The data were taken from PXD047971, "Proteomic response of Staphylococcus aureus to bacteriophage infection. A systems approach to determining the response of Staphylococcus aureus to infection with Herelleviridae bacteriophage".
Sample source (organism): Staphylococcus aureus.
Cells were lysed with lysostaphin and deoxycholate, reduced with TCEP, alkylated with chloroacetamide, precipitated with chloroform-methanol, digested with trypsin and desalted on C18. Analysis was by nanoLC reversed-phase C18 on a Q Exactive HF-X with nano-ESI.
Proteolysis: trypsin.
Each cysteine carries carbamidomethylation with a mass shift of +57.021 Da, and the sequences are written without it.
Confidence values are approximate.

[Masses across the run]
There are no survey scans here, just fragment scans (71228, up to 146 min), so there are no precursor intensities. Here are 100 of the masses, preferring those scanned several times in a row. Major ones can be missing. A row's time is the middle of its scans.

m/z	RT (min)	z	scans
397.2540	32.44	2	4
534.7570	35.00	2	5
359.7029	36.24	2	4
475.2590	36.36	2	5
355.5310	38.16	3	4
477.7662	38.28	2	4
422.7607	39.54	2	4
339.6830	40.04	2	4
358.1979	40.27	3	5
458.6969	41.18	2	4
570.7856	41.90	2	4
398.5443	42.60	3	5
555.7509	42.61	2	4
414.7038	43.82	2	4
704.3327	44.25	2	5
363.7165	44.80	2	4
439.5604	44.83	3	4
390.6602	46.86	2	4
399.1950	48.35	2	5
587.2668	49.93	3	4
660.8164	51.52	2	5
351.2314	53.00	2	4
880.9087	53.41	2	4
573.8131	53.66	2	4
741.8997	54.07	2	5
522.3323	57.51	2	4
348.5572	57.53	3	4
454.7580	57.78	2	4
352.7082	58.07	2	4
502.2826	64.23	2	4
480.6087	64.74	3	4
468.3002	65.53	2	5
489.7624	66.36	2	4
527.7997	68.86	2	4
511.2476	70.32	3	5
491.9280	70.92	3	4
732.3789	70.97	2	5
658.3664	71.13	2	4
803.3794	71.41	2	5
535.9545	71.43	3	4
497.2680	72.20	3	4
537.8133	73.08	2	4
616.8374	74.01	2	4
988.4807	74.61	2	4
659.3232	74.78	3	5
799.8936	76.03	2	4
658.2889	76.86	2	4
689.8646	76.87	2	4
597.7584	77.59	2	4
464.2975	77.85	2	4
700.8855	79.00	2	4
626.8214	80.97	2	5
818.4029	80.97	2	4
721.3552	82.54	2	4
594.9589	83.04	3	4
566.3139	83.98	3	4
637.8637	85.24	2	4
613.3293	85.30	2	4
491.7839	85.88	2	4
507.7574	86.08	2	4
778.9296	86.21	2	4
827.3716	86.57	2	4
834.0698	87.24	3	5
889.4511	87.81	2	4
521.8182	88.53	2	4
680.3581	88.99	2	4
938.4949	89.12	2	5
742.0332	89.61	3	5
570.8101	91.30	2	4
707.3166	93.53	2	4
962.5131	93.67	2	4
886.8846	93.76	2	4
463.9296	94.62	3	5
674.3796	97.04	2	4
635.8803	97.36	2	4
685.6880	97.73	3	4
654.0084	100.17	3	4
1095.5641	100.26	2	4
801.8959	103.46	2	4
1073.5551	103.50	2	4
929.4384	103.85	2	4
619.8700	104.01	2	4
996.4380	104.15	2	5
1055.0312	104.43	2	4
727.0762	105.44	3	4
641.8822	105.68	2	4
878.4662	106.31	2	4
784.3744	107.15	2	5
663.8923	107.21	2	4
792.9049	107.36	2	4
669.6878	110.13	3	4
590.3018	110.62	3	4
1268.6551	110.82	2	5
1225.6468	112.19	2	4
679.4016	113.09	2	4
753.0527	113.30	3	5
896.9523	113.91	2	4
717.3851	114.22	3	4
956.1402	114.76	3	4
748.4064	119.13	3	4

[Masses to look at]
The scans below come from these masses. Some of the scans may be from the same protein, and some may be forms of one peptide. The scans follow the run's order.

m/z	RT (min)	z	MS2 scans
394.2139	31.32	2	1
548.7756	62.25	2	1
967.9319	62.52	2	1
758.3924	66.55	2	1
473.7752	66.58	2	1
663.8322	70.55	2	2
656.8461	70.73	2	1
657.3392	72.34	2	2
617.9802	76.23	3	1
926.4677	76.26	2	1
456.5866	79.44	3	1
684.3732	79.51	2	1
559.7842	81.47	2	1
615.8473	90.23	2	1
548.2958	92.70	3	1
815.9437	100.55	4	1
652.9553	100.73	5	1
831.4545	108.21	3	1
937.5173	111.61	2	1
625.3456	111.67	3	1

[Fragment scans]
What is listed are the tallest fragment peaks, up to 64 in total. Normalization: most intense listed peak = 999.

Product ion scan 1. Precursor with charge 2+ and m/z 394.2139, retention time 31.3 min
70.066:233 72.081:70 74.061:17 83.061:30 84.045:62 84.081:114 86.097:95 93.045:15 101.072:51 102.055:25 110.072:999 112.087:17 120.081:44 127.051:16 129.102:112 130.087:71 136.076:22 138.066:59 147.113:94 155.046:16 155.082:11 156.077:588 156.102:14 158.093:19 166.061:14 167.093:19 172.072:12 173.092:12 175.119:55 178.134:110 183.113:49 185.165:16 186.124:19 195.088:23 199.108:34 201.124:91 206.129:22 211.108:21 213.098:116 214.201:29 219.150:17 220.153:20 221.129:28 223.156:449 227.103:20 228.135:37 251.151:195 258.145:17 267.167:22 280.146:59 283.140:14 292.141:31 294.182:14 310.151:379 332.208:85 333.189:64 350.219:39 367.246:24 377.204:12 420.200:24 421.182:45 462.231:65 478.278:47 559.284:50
What it could be:
1. HIVQPGH [95%]
From: Alpha/beta hydrolase (aes, A0A3A3AIJ1)
Peak labels: 156.077 is y1; 213.098 is y2; 310.151 is y3; 251.151 is b2; 350.219 is b3; 478.278 is b4; 138.066 is y1-H2O; 195.088 is y2-H2O; 292.141 is y3-H2O; 420.200 is y4-H2O; 421.182 is y4-NH3; 332.208 is b3-H2O; 223.156 is a2; 155.082 is internal PG; 228.135 is internal VQ; 283.140 is internal QPG; 70.066 is Imm-P; 72.081 is Imm-V; 84.045 is Imm-Q-NH3; 86.097 is Imm-L/I; 101.072 is Imm-Q; 110.072 is Imm-H

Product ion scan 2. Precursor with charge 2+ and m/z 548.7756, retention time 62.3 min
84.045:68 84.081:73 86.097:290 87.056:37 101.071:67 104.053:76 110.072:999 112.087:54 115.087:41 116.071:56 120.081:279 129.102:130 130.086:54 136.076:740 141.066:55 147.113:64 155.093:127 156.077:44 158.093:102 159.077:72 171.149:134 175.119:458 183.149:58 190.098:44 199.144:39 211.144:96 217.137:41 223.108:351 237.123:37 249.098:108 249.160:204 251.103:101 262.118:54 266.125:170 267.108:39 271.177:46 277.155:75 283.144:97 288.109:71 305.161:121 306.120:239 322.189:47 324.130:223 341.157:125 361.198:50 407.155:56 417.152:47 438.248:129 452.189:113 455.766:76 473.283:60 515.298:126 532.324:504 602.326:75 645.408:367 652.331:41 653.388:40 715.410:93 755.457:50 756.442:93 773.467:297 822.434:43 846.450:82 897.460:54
What it could be:
1. SYMLEQGIR [99%]
From: Alpha/beta hydrolase (aes, A0A3A3AIJ1)
Peak labels: 175.119 is y1; 473.283 is y4; 602.326 is y5; 715.410 is y6; 846.450 is y7; 251.103 is b2; 158.093 is y1-NH3; 271.177 is y2-NH3; 223.108 is a2; 84.045 is Imm-E-H2O; 86.097 is Imm-L/I; 101.071 is Imm-Q; 104.053 is Imm-M; 112.087 is Imm-R-NH3; 136.076 is Imm-Y
Further peaks fit a co-eluting peptide: GEHQLPLFR (2+), giving 322.189 is y2; 324.130 is b3; 452.189 is b4; 532.324 is y4; 645.408 is y5; 773.467 is y6

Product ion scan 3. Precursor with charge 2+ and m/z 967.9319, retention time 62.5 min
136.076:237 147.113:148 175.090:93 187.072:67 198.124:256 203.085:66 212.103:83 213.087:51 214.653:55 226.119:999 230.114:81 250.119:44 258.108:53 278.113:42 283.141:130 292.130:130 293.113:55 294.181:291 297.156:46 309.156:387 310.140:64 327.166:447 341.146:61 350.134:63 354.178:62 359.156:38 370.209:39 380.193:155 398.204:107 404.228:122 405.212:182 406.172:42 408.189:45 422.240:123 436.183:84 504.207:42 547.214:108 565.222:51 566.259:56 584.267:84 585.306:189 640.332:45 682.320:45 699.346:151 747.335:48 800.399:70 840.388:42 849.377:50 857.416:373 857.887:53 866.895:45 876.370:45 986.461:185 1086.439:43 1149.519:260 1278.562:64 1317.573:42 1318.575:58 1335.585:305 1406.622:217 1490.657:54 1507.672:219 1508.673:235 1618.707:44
What it could be:
1. MAPQTAGEYEGTNYQFK [99%]
From: Alpha/beta hydrolase (aes, A0A3A3AIJ1)
Peak labels: 147.113 is y1; 294.181 is y2; 422.240 is y3; 585.306 is y4; 699.346 is y5; 800.399 is y6; 857.416 is y7; 986.461 is y8; 1149.519 is y9; 1278.562 is y10; 1335.585 is y11; 1406.622 is y12; 1507.672 is y13; 866.895 is y15++; 203.085 is b2; 404.228 is y3-H2O; 405.212 is y3-NH3; 682.320 is y5-NH3; 840.388 is y7-NH3; 566.259 is y9-H2O++; 1317.573 is y11-H2O; 1490.657 is y13-NH3; 1618.707 is y14-NH3; 857.887 is y15-H2O++; 175.090 is a2; 187.072 is internal GE; 198.124 is internal PQ-CO; 212.103 is internal QT-H2O; 226.119 is internal PQ; 230.114 is internal QT; 250.119 is internal NY-CO; 258.108 is internal AGE; 278.113 is internal NY; 292.130 is internal YQ; 293.113 is internal EY; 297.156 is internal APQ; 309.156 is internal PQT-H2O; 327.166 is internal PQT; 350.134 is internal GEY; 359.156 is internal TAGE; 398.204 is internal APQT; 406.172 is internal NYQ; 436.183 is internal GTNY; 584.267 is internal PQTAGE; 136.076 is Imm-Y; 1318.575 is y11-H2O iso1; 1508.673 is y13 iso1

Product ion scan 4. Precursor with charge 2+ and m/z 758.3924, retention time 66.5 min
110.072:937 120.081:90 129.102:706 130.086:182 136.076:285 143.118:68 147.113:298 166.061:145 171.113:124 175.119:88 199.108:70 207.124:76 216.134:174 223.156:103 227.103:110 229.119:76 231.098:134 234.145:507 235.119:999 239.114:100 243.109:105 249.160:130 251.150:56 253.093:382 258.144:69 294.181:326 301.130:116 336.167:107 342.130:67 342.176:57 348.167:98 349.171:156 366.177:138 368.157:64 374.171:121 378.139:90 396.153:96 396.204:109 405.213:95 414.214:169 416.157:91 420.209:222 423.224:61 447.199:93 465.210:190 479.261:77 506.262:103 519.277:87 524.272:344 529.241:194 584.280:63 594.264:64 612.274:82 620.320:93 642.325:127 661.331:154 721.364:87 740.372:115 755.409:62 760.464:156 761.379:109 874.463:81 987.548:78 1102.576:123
What it could be:
1. LYHDLLNQVADSK [99%]
From: Alpha/beta hydrolase (aes, A0A3A3AIJ1)
Peak labels: 147.113 is y1; 234.145 is y2; 349.171 is y3; 420.209 is y4; 519.277 is y5; 761.379 is y7; 874.463 is y8; 987.548 is y9; 1102.576 is y10; 620.320 is y11++; 414.214 is b3; 529.241 is b4; 642.325 is b5; 755.409 is b6; 129.102 is y1-H2O; 130.086 is y1-NH3; 216.134 is y2-H2O; 396.204 is b3-H2O; 249.160 is a2; 342.176 is internal NQV; 366.177 is internal HDL; 416.157 is internal YHD; 479.261 is internal HDLL; 110.072 is Imm-H; 136.076 is Imm-Y

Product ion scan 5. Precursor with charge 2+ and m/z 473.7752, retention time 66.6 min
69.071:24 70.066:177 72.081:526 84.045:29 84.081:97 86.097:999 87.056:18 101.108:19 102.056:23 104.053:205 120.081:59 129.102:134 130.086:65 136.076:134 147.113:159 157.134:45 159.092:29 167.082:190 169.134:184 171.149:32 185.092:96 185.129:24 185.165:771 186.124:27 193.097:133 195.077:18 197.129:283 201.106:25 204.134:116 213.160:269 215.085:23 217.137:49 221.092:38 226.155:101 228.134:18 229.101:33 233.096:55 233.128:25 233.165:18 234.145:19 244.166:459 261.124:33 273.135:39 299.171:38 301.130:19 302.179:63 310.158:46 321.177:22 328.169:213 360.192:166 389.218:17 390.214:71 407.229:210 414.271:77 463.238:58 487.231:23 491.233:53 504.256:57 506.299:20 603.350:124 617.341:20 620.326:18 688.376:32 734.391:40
What it could be:
1. VIMPVYPK [99%]
From: Alpha/beta hydrolase (aes, A0A3A3AIJ1)
Peak labels: 147.113 is y1; 244.166 is y2; 407.229 is y3; 506.299 is y4; 603.350 is y5; 302.179 is y5++; 734.391 is y6; 213.160 is b2; 129.102 is y1-H2O; 130.086 is y1-NH3; 226.155 is y2-H2O; 389.218 is y3-H2O; 185.165 is a2; 169.134 is internal PV-CO; 197.129 is internal PV; 201.106 is internal MP-CO; 229.101 is internal MP; 233.128 is internal YP-CO; 261.124 is internal YP; 328.169 is internal MPV; 360.192 is internal PVY; 491.233 is internal MPVY; 70.066 is Imm-P; 72.081 is Imm-V; 84.081 is Imm-K-NH3; 86.097 is Imm-L/I; 101.108 is Imm-K; 104.053 is Imm-M; 136.076 is Imm-Y
Further peaks fit a co-eluting peptide: EMALNWGK (2+), giving 204.134 is y2; 390.214 is y3; 504.256 is y4; 617.341 is y5; 688.376 is y6

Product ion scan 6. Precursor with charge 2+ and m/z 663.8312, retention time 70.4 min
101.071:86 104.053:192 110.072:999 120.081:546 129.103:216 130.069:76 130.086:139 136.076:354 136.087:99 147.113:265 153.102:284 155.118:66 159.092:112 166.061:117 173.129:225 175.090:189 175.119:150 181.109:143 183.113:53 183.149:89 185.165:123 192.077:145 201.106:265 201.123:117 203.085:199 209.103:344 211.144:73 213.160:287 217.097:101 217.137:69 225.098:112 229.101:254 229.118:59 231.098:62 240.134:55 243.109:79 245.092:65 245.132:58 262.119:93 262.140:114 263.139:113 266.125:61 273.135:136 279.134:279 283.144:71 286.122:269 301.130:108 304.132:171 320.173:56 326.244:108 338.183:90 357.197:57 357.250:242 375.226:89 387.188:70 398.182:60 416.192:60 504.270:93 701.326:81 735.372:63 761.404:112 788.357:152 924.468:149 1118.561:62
What it could be:
1. AHGGAWFQDPLK [40%]
From: Alpha/beta hydrolase (aes, A0A3A3AIJ1), if the peptide is right
Peak labels: 147.113 is y1; 357.250 is y3; 1118.561 is y10; 209.103 is b2; 266.125 is b3; 129.103 is y1-H2O; 130.086 is y1-NH3; 181.109 is a2; 101.071 is Imm-Q; 110.072 is Imm-H; 120.081 is Imm-F; 159.092 is Imm-W

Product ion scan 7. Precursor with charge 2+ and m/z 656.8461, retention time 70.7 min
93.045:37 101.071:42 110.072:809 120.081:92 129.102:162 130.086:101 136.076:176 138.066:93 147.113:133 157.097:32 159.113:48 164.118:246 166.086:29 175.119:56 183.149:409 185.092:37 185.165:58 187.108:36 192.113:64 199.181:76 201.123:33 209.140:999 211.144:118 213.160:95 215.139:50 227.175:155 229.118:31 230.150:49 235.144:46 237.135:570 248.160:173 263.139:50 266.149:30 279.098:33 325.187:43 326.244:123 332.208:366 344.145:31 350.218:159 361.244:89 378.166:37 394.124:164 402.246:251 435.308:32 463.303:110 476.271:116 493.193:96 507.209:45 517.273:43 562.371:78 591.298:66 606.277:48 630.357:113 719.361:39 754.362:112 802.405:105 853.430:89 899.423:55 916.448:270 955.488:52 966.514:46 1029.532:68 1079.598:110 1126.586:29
What it could be:
1. VSPINGDLDGLGR [90%]
From: Alpha/beta hydrolase (aes, A0A3A3AIJ1)
Peak labels: 175.119 is y1; 402.246 is y4; 517.273 is y5; 630.357 is y6; 802.405 is y8; 916.448 is y9; 1029.532 is y10; 1126.586 is y11; 187.108 is b2; 899.423 is y9-NH3; 266.149 is b3-H2O; 159.113 is a2

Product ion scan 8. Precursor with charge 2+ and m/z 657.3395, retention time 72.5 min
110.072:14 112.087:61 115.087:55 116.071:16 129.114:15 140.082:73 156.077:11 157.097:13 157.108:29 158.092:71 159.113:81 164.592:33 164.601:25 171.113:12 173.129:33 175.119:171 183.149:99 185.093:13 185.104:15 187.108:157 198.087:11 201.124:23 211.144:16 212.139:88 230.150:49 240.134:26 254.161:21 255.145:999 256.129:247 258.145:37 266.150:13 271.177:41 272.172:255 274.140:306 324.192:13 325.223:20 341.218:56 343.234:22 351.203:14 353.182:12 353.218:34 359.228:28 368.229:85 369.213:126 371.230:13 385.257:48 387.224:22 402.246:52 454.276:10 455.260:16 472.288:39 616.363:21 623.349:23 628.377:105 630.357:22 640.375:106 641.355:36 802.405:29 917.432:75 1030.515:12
Against scan 7, this peptide measures about 0.99 Da heavier. Recurring here: that scan's b2, y1, y4, y6 and y8. Shifted by that mass: scan 7's y9 to 917.432, y10 to 1030.515.
What it could be:
1. VSPIN[+0.9840]GDLDGLGR [99%]
From: Alpha/beta hydrolase (aes, A0A3A3AIJ1)
Peak labels: 175.119 is y1; 402.246 is y4; 630.357 is y6; 802.405 is y8; 917.432 is y9; 1030.515 is y10; 187.108 is b2; 157.108 is y1-H2O; 158.092 is y1-NH3; 266.150 is b3-H2O; 159.113 is a2; 112.087 is Imm-R-NH3; 129.114 is Imm-R

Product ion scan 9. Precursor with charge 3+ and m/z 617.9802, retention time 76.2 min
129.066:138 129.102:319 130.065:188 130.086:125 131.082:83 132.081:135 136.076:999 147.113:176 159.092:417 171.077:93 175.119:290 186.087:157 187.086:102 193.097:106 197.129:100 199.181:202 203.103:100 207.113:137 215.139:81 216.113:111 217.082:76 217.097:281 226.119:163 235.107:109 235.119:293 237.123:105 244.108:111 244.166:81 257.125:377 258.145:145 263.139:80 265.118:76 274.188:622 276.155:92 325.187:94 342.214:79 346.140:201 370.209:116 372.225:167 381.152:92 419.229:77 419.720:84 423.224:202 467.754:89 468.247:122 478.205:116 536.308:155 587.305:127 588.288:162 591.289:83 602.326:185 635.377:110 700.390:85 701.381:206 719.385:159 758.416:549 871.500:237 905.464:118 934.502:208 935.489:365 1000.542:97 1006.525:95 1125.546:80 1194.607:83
What it could be:
1. IPHQDYQATYVLFEK [90%]
From: Alpha/beta hydrolase (aes, A0A3A3AIJ1)
Peak labels: 147.113 is y1; 276.155 is y2; 423.224 is y3; 536.308 is y4; 635.377 is y5; 591.289 is b5; 129.102 is y1-H2O; 130.086 is y1-NH3; 258.145 is y2-H2O; 136.076 is Imm-Y
Further peaks fit a co-eluting peptide: FSELGVNVDVR (2+), giving 175.119 is y1; 235.107 is b2; 274.188 is y2; 602.326 is y5; 758.416 is y7; 871.500 is y8; 1000.542 is y9

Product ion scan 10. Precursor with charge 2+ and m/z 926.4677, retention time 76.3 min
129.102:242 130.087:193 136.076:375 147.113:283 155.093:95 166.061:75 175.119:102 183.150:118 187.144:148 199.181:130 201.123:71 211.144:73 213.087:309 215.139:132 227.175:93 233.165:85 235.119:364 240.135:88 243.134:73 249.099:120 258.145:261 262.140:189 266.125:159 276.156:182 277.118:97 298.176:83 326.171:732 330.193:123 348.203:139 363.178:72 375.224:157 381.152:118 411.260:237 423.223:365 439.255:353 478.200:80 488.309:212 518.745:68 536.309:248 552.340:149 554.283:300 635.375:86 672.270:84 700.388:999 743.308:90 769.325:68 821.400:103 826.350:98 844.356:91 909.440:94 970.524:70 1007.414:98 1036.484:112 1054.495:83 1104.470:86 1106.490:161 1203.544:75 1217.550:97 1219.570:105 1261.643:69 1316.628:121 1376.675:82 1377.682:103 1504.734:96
Same neutral mass as scan 9, in a different charge state and at about the same time. Shared peaks include that scan's y1, y2, y3, y4 and y5.
What it could be:
1. IPHQDYQATYVLFEK [99%]
From: Alpha/beta hydrolase (aes, A0A3A3AIJ1)
Peak labels: 147.113 is y1; 276.156 is y2; 423.223 is y3; 536.309 is y4; 635.375 is y5; 970.524 is y8; 1261.643 is y10; 1376.675 is y11; 1504.734 is y12; 821.400 is y13++; 211.144 is b2; 348.203 is b3; 1054.495 is b9; 1217.550 is b10; 1316.628 is b11; 129.102 is y1-H2O; 130.087 is y1-NH3; 258.145 is y2-H2O; 330.193 is b3-H2O; 1036.484 is b9-H2O; 518.745 is b9-H2O++; 183.150 is a2; 363.178 is internal PHQ; 381.152 is internal HQD; 769.325 is internal PHQDYQ; 136.076 is Imm-Y; 1377.682 is y11 iso1

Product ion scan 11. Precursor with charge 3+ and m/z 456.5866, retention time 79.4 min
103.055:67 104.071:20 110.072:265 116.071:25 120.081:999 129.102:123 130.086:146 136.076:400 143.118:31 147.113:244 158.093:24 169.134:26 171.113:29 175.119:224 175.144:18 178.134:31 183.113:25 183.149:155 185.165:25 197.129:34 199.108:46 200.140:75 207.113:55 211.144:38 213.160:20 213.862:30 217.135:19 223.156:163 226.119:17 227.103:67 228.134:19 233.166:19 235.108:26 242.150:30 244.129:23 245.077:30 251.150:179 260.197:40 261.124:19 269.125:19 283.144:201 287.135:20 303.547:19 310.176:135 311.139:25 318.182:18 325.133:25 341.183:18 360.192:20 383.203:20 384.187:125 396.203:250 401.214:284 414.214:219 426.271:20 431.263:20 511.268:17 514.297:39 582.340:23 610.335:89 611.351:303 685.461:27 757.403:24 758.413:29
What it could be:
1. HIYPVFPIPER [99%]
From: Alpha/beta hydrolase (aes, A0A3A3AIJ1)
Peak labels: 175.119 is y1; 401.214 is y3; 514.297 is y4; 611.351 is y5; 758.413 is y6; 251.150 is b2; 414.214 is b3; 511.268 is b4; 610.335 is b5; 757.403 is b6; 158.093 is y1-NH3; 287.135 is y2-NH3; 383.203 is y3-H2O; 384.187 is y3-NH3; 396.203 is b3-H2O; 223.156 is a2; 582.340 is a5; 169.134 is internal PV-CO; 183.149 is internal PI-CO; 197.129 is internal PV; 199.108 is internal PE-CO; 211.144 is internal PI; 227.103 is internal PE; 261.124 is internal YP; 360.192 is internal YPV; 110.072 is Imm-H; 120.081 is Imm-F; 136.076 is Imm-Y

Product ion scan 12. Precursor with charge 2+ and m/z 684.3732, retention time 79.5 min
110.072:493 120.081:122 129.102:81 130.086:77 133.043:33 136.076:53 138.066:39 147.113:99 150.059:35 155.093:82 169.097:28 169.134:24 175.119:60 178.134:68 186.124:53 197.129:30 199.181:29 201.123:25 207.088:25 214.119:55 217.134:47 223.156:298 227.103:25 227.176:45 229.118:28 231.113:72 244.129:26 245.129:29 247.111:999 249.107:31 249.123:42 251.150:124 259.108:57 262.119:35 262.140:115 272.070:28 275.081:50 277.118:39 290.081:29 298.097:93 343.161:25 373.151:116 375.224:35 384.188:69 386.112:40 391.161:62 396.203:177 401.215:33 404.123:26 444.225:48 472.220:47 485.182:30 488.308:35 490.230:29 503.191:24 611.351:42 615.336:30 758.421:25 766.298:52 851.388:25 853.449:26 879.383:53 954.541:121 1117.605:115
The same neutral mass as scan 11, at another charge and at about the same time. Recurring here: scan 11's b2, y1, y3, y5 and y6.
What it could be:
1. HIYPVFPIPER [90%]
From: Alpha/beta hydrolase (aes, A0A3A3AIJ1)
Peak labels: 175.119 is y1; 401.215 is y3; 611.351 is y5; 758.421 is y6; 954.541 is y8; 1117.605 is y9; 251.150 is b2; 384.188 is y3-NH3; 396.203 is b3-H2O; 223.156 is a2; 110.072 is Imm-H; 120.081 is Imm-F; 136.076 is Imm-Y

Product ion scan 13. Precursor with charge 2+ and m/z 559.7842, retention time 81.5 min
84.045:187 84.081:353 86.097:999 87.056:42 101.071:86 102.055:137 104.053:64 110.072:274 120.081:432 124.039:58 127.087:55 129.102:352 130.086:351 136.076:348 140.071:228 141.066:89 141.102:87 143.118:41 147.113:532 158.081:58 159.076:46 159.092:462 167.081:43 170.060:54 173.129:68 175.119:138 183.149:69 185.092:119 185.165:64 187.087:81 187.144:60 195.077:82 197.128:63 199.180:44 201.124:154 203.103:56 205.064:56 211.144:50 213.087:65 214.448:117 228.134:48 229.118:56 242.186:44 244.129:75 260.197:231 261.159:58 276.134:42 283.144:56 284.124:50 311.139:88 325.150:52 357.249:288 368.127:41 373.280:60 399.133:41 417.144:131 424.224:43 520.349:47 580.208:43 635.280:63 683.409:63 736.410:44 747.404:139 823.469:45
What it could be:
1. GGAWFQDPLK [60%]
From: Alpha/beta hydrolase (aes, A0A3A3AIJ1), if the peptide is right
Peak labels: 147.113 is y1; 260.197 is y2; 357.249 is y3; 747.404 is y6; 129.102 is y1-H2O; 130.086 is y1-NH3; 242.186 is y2-H2O; 87.056 is a2; 183.149 is internal PL-CO; 185.092 is internal DP-CO; 211.144 is internal PL; 213.087 is internal DP; 276.134 is internal FQ; 84.045 is Imm-Q-NH3; 84.081 is Imm-K-NH3; 86.097 is Imm-L/I; 101.071 is Imm-Q; 120.081 is Imm-F; 159.092 is Imm-W

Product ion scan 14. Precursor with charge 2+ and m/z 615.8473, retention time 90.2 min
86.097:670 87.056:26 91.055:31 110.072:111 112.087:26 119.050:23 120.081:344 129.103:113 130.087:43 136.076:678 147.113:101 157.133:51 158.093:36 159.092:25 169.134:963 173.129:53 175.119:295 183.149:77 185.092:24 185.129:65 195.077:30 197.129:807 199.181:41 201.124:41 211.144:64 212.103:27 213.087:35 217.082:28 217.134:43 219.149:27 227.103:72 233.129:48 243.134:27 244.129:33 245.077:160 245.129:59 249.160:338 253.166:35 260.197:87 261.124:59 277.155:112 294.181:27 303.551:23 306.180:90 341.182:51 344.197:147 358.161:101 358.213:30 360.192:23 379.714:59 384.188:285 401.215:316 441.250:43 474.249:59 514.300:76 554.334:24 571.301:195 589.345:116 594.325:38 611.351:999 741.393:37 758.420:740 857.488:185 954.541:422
Against scan 12, this peptide measures about 137.05 Da lighter. The peaks in common include scan 12's y1, y3, y5, y6 and y8.
What it could be:
1. IYPVFPIPER [99%]
From: Alpha/beta hydrolase (aes, A0A3A3AIJ1)
Peak labels: 175.119 is y1; 401.215 is y3; 514.300 is y4; 611.351 is y5; 306.180 is y5++; 758.420 is y6; 379.714 is y6++; 857.488 is y7; 954.541 is y8; 277.155 is b2; 158.093 is y1-NH3; 384.188 is y3-NH3; 594.325 is y5-NH3; 741.393 is y6-NH3; 249.160 is a2; 169.134 is internal PV-CO; 183.149 is internal PI-CO; 197.129 is internal PV; 211.144 is internal PI; 217.134 is internal FP-CO; 227.103 is internal PE; 233.129 is internal YP-CO; 245.129 is internal FP; 261.124 is internal YP; 344.197 is internal PVF; 358.213 is internal FPI; 360.192 is internal YPV; 441.250 is internal PVFP; 554.334 is internal PVFPI; 86.097 is Imm-L/I; 112.087 is Imm-R-NH3; 120.081 is Imm-F; 136.076 is Imm-Y

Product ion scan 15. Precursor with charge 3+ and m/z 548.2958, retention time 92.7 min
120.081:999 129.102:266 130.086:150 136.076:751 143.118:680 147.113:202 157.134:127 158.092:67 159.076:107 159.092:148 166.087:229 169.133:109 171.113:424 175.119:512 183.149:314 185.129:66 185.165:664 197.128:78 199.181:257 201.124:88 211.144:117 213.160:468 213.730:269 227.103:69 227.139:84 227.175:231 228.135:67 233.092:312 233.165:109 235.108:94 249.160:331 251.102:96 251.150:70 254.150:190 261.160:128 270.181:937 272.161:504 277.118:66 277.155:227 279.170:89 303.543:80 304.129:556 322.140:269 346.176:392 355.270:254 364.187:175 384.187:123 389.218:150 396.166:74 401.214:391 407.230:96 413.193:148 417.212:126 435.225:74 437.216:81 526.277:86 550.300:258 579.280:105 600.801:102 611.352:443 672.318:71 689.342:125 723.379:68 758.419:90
Compared with scan 11, the neutral mass is about 275.13 Da heavier. Shared peaks include that scan's y1, y3, y5 and y6. Shifted by that mass: that scan's b2 to 526.277 (b4 here), b3 to 689.342 (b5 here).
What it could be:
1. QFHIYPVFPIPER [99%]
From: Alpha/beta hydrolase (aes, A0A3A3AIJ1)
Peak labels: 175.119 is y1; 401.214 is y3; 611.352 is y5; 758.419 is y6; 413.193 is b3; 526.277 is b4; 689.342 is b5; 158.092 is y1-NH3; 384.187 is y3-NH3; 550.300 is y9-H2O++; 396.166 is b3-NH3; 672.318 is b5-NH3; 120.081 is Imm-F; 136.076 is Imm-Y

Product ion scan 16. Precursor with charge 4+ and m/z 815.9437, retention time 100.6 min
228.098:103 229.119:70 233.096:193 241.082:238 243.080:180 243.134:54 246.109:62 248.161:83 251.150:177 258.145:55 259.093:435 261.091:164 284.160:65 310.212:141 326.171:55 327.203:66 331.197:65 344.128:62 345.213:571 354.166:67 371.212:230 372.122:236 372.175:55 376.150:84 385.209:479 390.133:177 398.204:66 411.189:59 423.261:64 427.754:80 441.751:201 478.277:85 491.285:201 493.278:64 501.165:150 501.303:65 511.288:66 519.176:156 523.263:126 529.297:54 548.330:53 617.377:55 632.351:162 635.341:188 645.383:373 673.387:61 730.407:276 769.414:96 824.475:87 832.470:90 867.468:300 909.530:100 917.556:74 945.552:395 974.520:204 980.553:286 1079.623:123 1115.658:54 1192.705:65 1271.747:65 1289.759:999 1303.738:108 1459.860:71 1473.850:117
What it could be:
1. HIVQPGHIVLISPVLDATMQHPEIPDYLK [90%]
From: Alpha/beta hydrolase (aes, A0A3A3AIJ1)
Peak labels: 423.261 is y3; 635.341 is y5; 974.520 is y8; 251.150 is b2; 478.277 is b4; 632.351 is b6; 769.414 is b7; 385.209 is b7++; 441.751 is b8++; 491.285 is b9++; 730.407 is y6-H2O; 1473.850 is b14-NH3; 284.160 is internal SPV; 310.212 is internal PVL; 326.171 is internal IPD; 376.150 is internal PDY; 617.377 is internal PGHIVL

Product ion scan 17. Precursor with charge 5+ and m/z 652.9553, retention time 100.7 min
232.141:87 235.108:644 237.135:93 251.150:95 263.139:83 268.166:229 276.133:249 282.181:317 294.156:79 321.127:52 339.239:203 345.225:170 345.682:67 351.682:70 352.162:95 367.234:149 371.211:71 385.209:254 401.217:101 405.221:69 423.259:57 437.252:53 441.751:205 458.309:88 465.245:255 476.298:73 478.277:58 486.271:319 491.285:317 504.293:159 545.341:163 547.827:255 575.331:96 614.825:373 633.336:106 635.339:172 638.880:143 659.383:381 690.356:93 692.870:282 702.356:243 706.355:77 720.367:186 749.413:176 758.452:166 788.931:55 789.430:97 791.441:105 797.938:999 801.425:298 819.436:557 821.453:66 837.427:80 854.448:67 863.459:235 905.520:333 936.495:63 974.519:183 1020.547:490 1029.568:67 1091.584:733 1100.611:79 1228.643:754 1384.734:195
The same neutral mass as scan 16, at another charge and at about the same time. The peaks in common include scan 16's b2, b4, b7++, b8++, b9++, y3, y5 and y8.
What it could be:
1. HIVQPGHIVLISPVLDATMQHPEIPDYLK [90%]
From: Alpha/beta hydrolase (aes, A0A3A3AIJ1)
Peak labels: 423.259 is y3; 635.339 is y5; 974.519 is y8; 251.150 is b2; 478.277 is b4; 575.331 is b5; 385.209 is b7++; 441.751 is b8++; 491.285 is b9++; 547.827 is b10++; 638.880 is b12-H2O++

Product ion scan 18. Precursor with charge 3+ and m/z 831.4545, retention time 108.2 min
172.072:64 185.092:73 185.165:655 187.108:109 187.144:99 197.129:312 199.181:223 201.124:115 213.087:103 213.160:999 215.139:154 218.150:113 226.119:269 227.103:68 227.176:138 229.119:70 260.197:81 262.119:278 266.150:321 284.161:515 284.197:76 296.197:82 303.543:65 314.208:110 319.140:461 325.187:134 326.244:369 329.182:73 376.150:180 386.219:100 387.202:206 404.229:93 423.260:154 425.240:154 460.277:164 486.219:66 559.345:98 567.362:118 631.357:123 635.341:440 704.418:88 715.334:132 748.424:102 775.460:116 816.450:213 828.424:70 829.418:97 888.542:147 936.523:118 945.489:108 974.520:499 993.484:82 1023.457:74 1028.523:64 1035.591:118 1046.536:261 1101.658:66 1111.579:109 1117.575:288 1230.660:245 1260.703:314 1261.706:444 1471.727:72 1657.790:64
Compared with scan 17, this peptide measures about 768.40 Da lighter. The peaks in common include that scan's y3, y5 and y8.
What it could be:
1. IVLISPVLDATMQHPEIPDYLK [90%]
From: Alpha/beta hydrolase (aes, A0A3A3AIJ1)
Peak labels: 260.197 is y2; 423.260 is y3; 635.341 is y5; 748.424 is y6; 974.520 is y8; 1111.579 is y9; 1471.727 is y12; 1657.790 is y14; 213.160 is b2; 326.244 is b3; 185.165 is a2; 266.150 is internal SPV-H2O; 284.161 is internal SPV; 296.197 is internal LIS-H2O; 314.208 is internal LIS; 376.150 is internal PDY; 425.240 is internal PVLD; 715.334 is internal PEIPDY

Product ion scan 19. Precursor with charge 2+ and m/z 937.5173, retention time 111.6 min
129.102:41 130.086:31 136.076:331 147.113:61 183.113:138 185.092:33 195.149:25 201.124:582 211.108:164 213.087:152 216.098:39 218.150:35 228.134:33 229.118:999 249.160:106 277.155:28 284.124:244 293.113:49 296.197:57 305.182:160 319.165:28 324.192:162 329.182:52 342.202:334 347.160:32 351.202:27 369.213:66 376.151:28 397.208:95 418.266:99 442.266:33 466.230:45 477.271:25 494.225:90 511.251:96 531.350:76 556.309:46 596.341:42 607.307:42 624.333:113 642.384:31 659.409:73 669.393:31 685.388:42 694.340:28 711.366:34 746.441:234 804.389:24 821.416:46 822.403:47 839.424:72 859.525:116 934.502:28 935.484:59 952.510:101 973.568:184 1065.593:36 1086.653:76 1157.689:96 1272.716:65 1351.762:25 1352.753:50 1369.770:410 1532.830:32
What it could be:
1. EVLYPDALNLSQLLSAK [99%]
From: Alpha/beta hydrolase (aes, A0A3A3AIJ1)
Peak labels: 147.113 is y1; 218.150 is y2; 305.182 is y3; 418.266 is y4; 531.350 is y5; 659.409 is y6; 746.441 is y7; 859.525 is y8; 973.568 is y9; 1086.653 is y10; 1157.689 is y11; 1272.716 is y12; 1369.770 is y13; 685.388 is y13++; 1532.830 is y14; 229.118 is b2; 342.202 is b3; 129.102 is y1-H2O; 130.086 is y1-NH3; 642.384 is y6-NH3; 1351.762 is y13-H2O; 1352.753 is y13-NH3; 211.108 is b2-H2O; 324.192 is b3-H2O; 201.124 is a2; 185.092 is internal PD-CO; 213.087 is internal PD; 216.098 is internal SQ; 228.134 is internal LN; 249.160 is internal LY-CO; 277.155 is internal LY; 284.124 is internal PDA; 329.182 is internal LSQ; 376.151 is internal YPD; 397.208 is internal PDAL; 442.266 is internal LSQL; 511.251 is internal PDALN; 624.333 is internal PDALNL; 136.076 is Imm-Y

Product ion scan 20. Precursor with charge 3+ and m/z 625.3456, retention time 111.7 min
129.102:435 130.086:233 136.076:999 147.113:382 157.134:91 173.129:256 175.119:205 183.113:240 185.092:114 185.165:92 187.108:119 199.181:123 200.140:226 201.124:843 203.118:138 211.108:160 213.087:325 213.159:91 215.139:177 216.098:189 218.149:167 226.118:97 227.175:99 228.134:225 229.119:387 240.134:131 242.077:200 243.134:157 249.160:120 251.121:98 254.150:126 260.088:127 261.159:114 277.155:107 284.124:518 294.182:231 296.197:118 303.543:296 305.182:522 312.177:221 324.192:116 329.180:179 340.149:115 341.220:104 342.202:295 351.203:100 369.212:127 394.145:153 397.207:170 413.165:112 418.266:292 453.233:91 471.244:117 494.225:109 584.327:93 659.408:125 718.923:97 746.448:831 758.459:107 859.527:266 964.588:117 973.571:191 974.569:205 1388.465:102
The same neutral mass as scan 19, in a different charge state and at about the same time. The peaks in common include scan 19's y1, y2, y3, y4, y6, y7, y8 and y9.
What it could be:
1. EVLYPDALNLSQLLSAK [99%]
From: Alpha/beta hydrolase (aes, A0A3A3AIJ1)
Peak labels: 147.113 is y1; 218.149 is y2; 305.182 is y3; 418.266 is y4; 659.408 is y6; 746.448 is y7; 859.527 is y8; 973.571 is y9; 229.119 is b2; 342.202 is b3; 129.102 is y1-H2O; 130.086 is y1-NH3; 200.140 is y2-H2O; 211.108 is b2-H2O; 324.192 is b3-H2O; 201.124 is a2; 185.092 is internal PD-CO; 185.165 is internal VL-CO; 199.181 is internal LL-CO; 213.087 is internal PD; 213.159 is internal VL; 216.098 is internal SQ; 227.175 is internal LL; 228.134 is internal LN; 249.160 is internal LY-CO; 277.155 is internal LY; 284.124 is internal PDA; 329.180 is internal LSQ; 341.220 is internal LNL; 397.207 is internal PDAL; 136.076 is Imm-Y; 974.569 is y9 iso1

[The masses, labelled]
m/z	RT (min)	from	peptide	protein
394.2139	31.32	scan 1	HIVQPGH	aes
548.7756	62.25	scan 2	SYMLEQGIR	aes
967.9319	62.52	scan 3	MAPQTAGEYEGTNYQFK	aes
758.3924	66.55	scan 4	LYHDLLNQVADSK	aes
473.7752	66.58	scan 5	VIMPVYPK	aes
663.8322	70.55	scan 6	AHGGAWFQDPLK (only a guess)	aes, if the peptide is right
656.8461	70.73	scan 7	VSPINGDLDGLGR	aes
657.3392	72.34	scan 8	VSPIN[+0.9840]GDLDGLGR	aes
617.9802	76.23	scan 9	IPHQDYQATYVLFEK	aes
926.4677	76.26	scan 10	IPHQDYQATYVLFEK	aes
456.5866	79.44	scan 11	HIYPVFPIPER	aes
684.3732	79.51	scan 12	HIYPVFPIPER	aes
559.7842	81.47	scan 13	GGAWFQDPLK (uncertain)	aes, if the peptide is right
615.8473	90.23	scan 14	IYPVFPIPER	aes
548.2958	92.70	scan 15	QFHIYPVFPIPER	aes
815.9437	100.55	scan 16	HIVQPGHIVLISPVLDATMQHPEIPDYLK	aes
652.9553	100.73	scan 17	HIVQPGHIVLISPVLDATMQHPEIPDYLK	aes
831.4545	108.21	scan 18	IVLISPVLDATMQHPEIPDYLK	aes
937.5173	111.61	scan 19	EVLYPDALNLSQLLSAK	aes
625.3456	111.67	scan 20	EVLYPDALNLSQLLSAK	aes

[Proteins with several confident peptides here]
- Scans 1, 2, 3, 4, 5, 7, 8, 9, 10, 11, 12, 14, 15, 16, 17, 18, 19 and 20: 13 peptides of Alpha/beta hydrolase (aes, A0A3A3AIJ1). These scans cover residues 30-38, 59-75, 133-168, 193-221, 249-261, 270-286 and 298-310 of its 322 residues. Scans 6 and 13 may belong here too.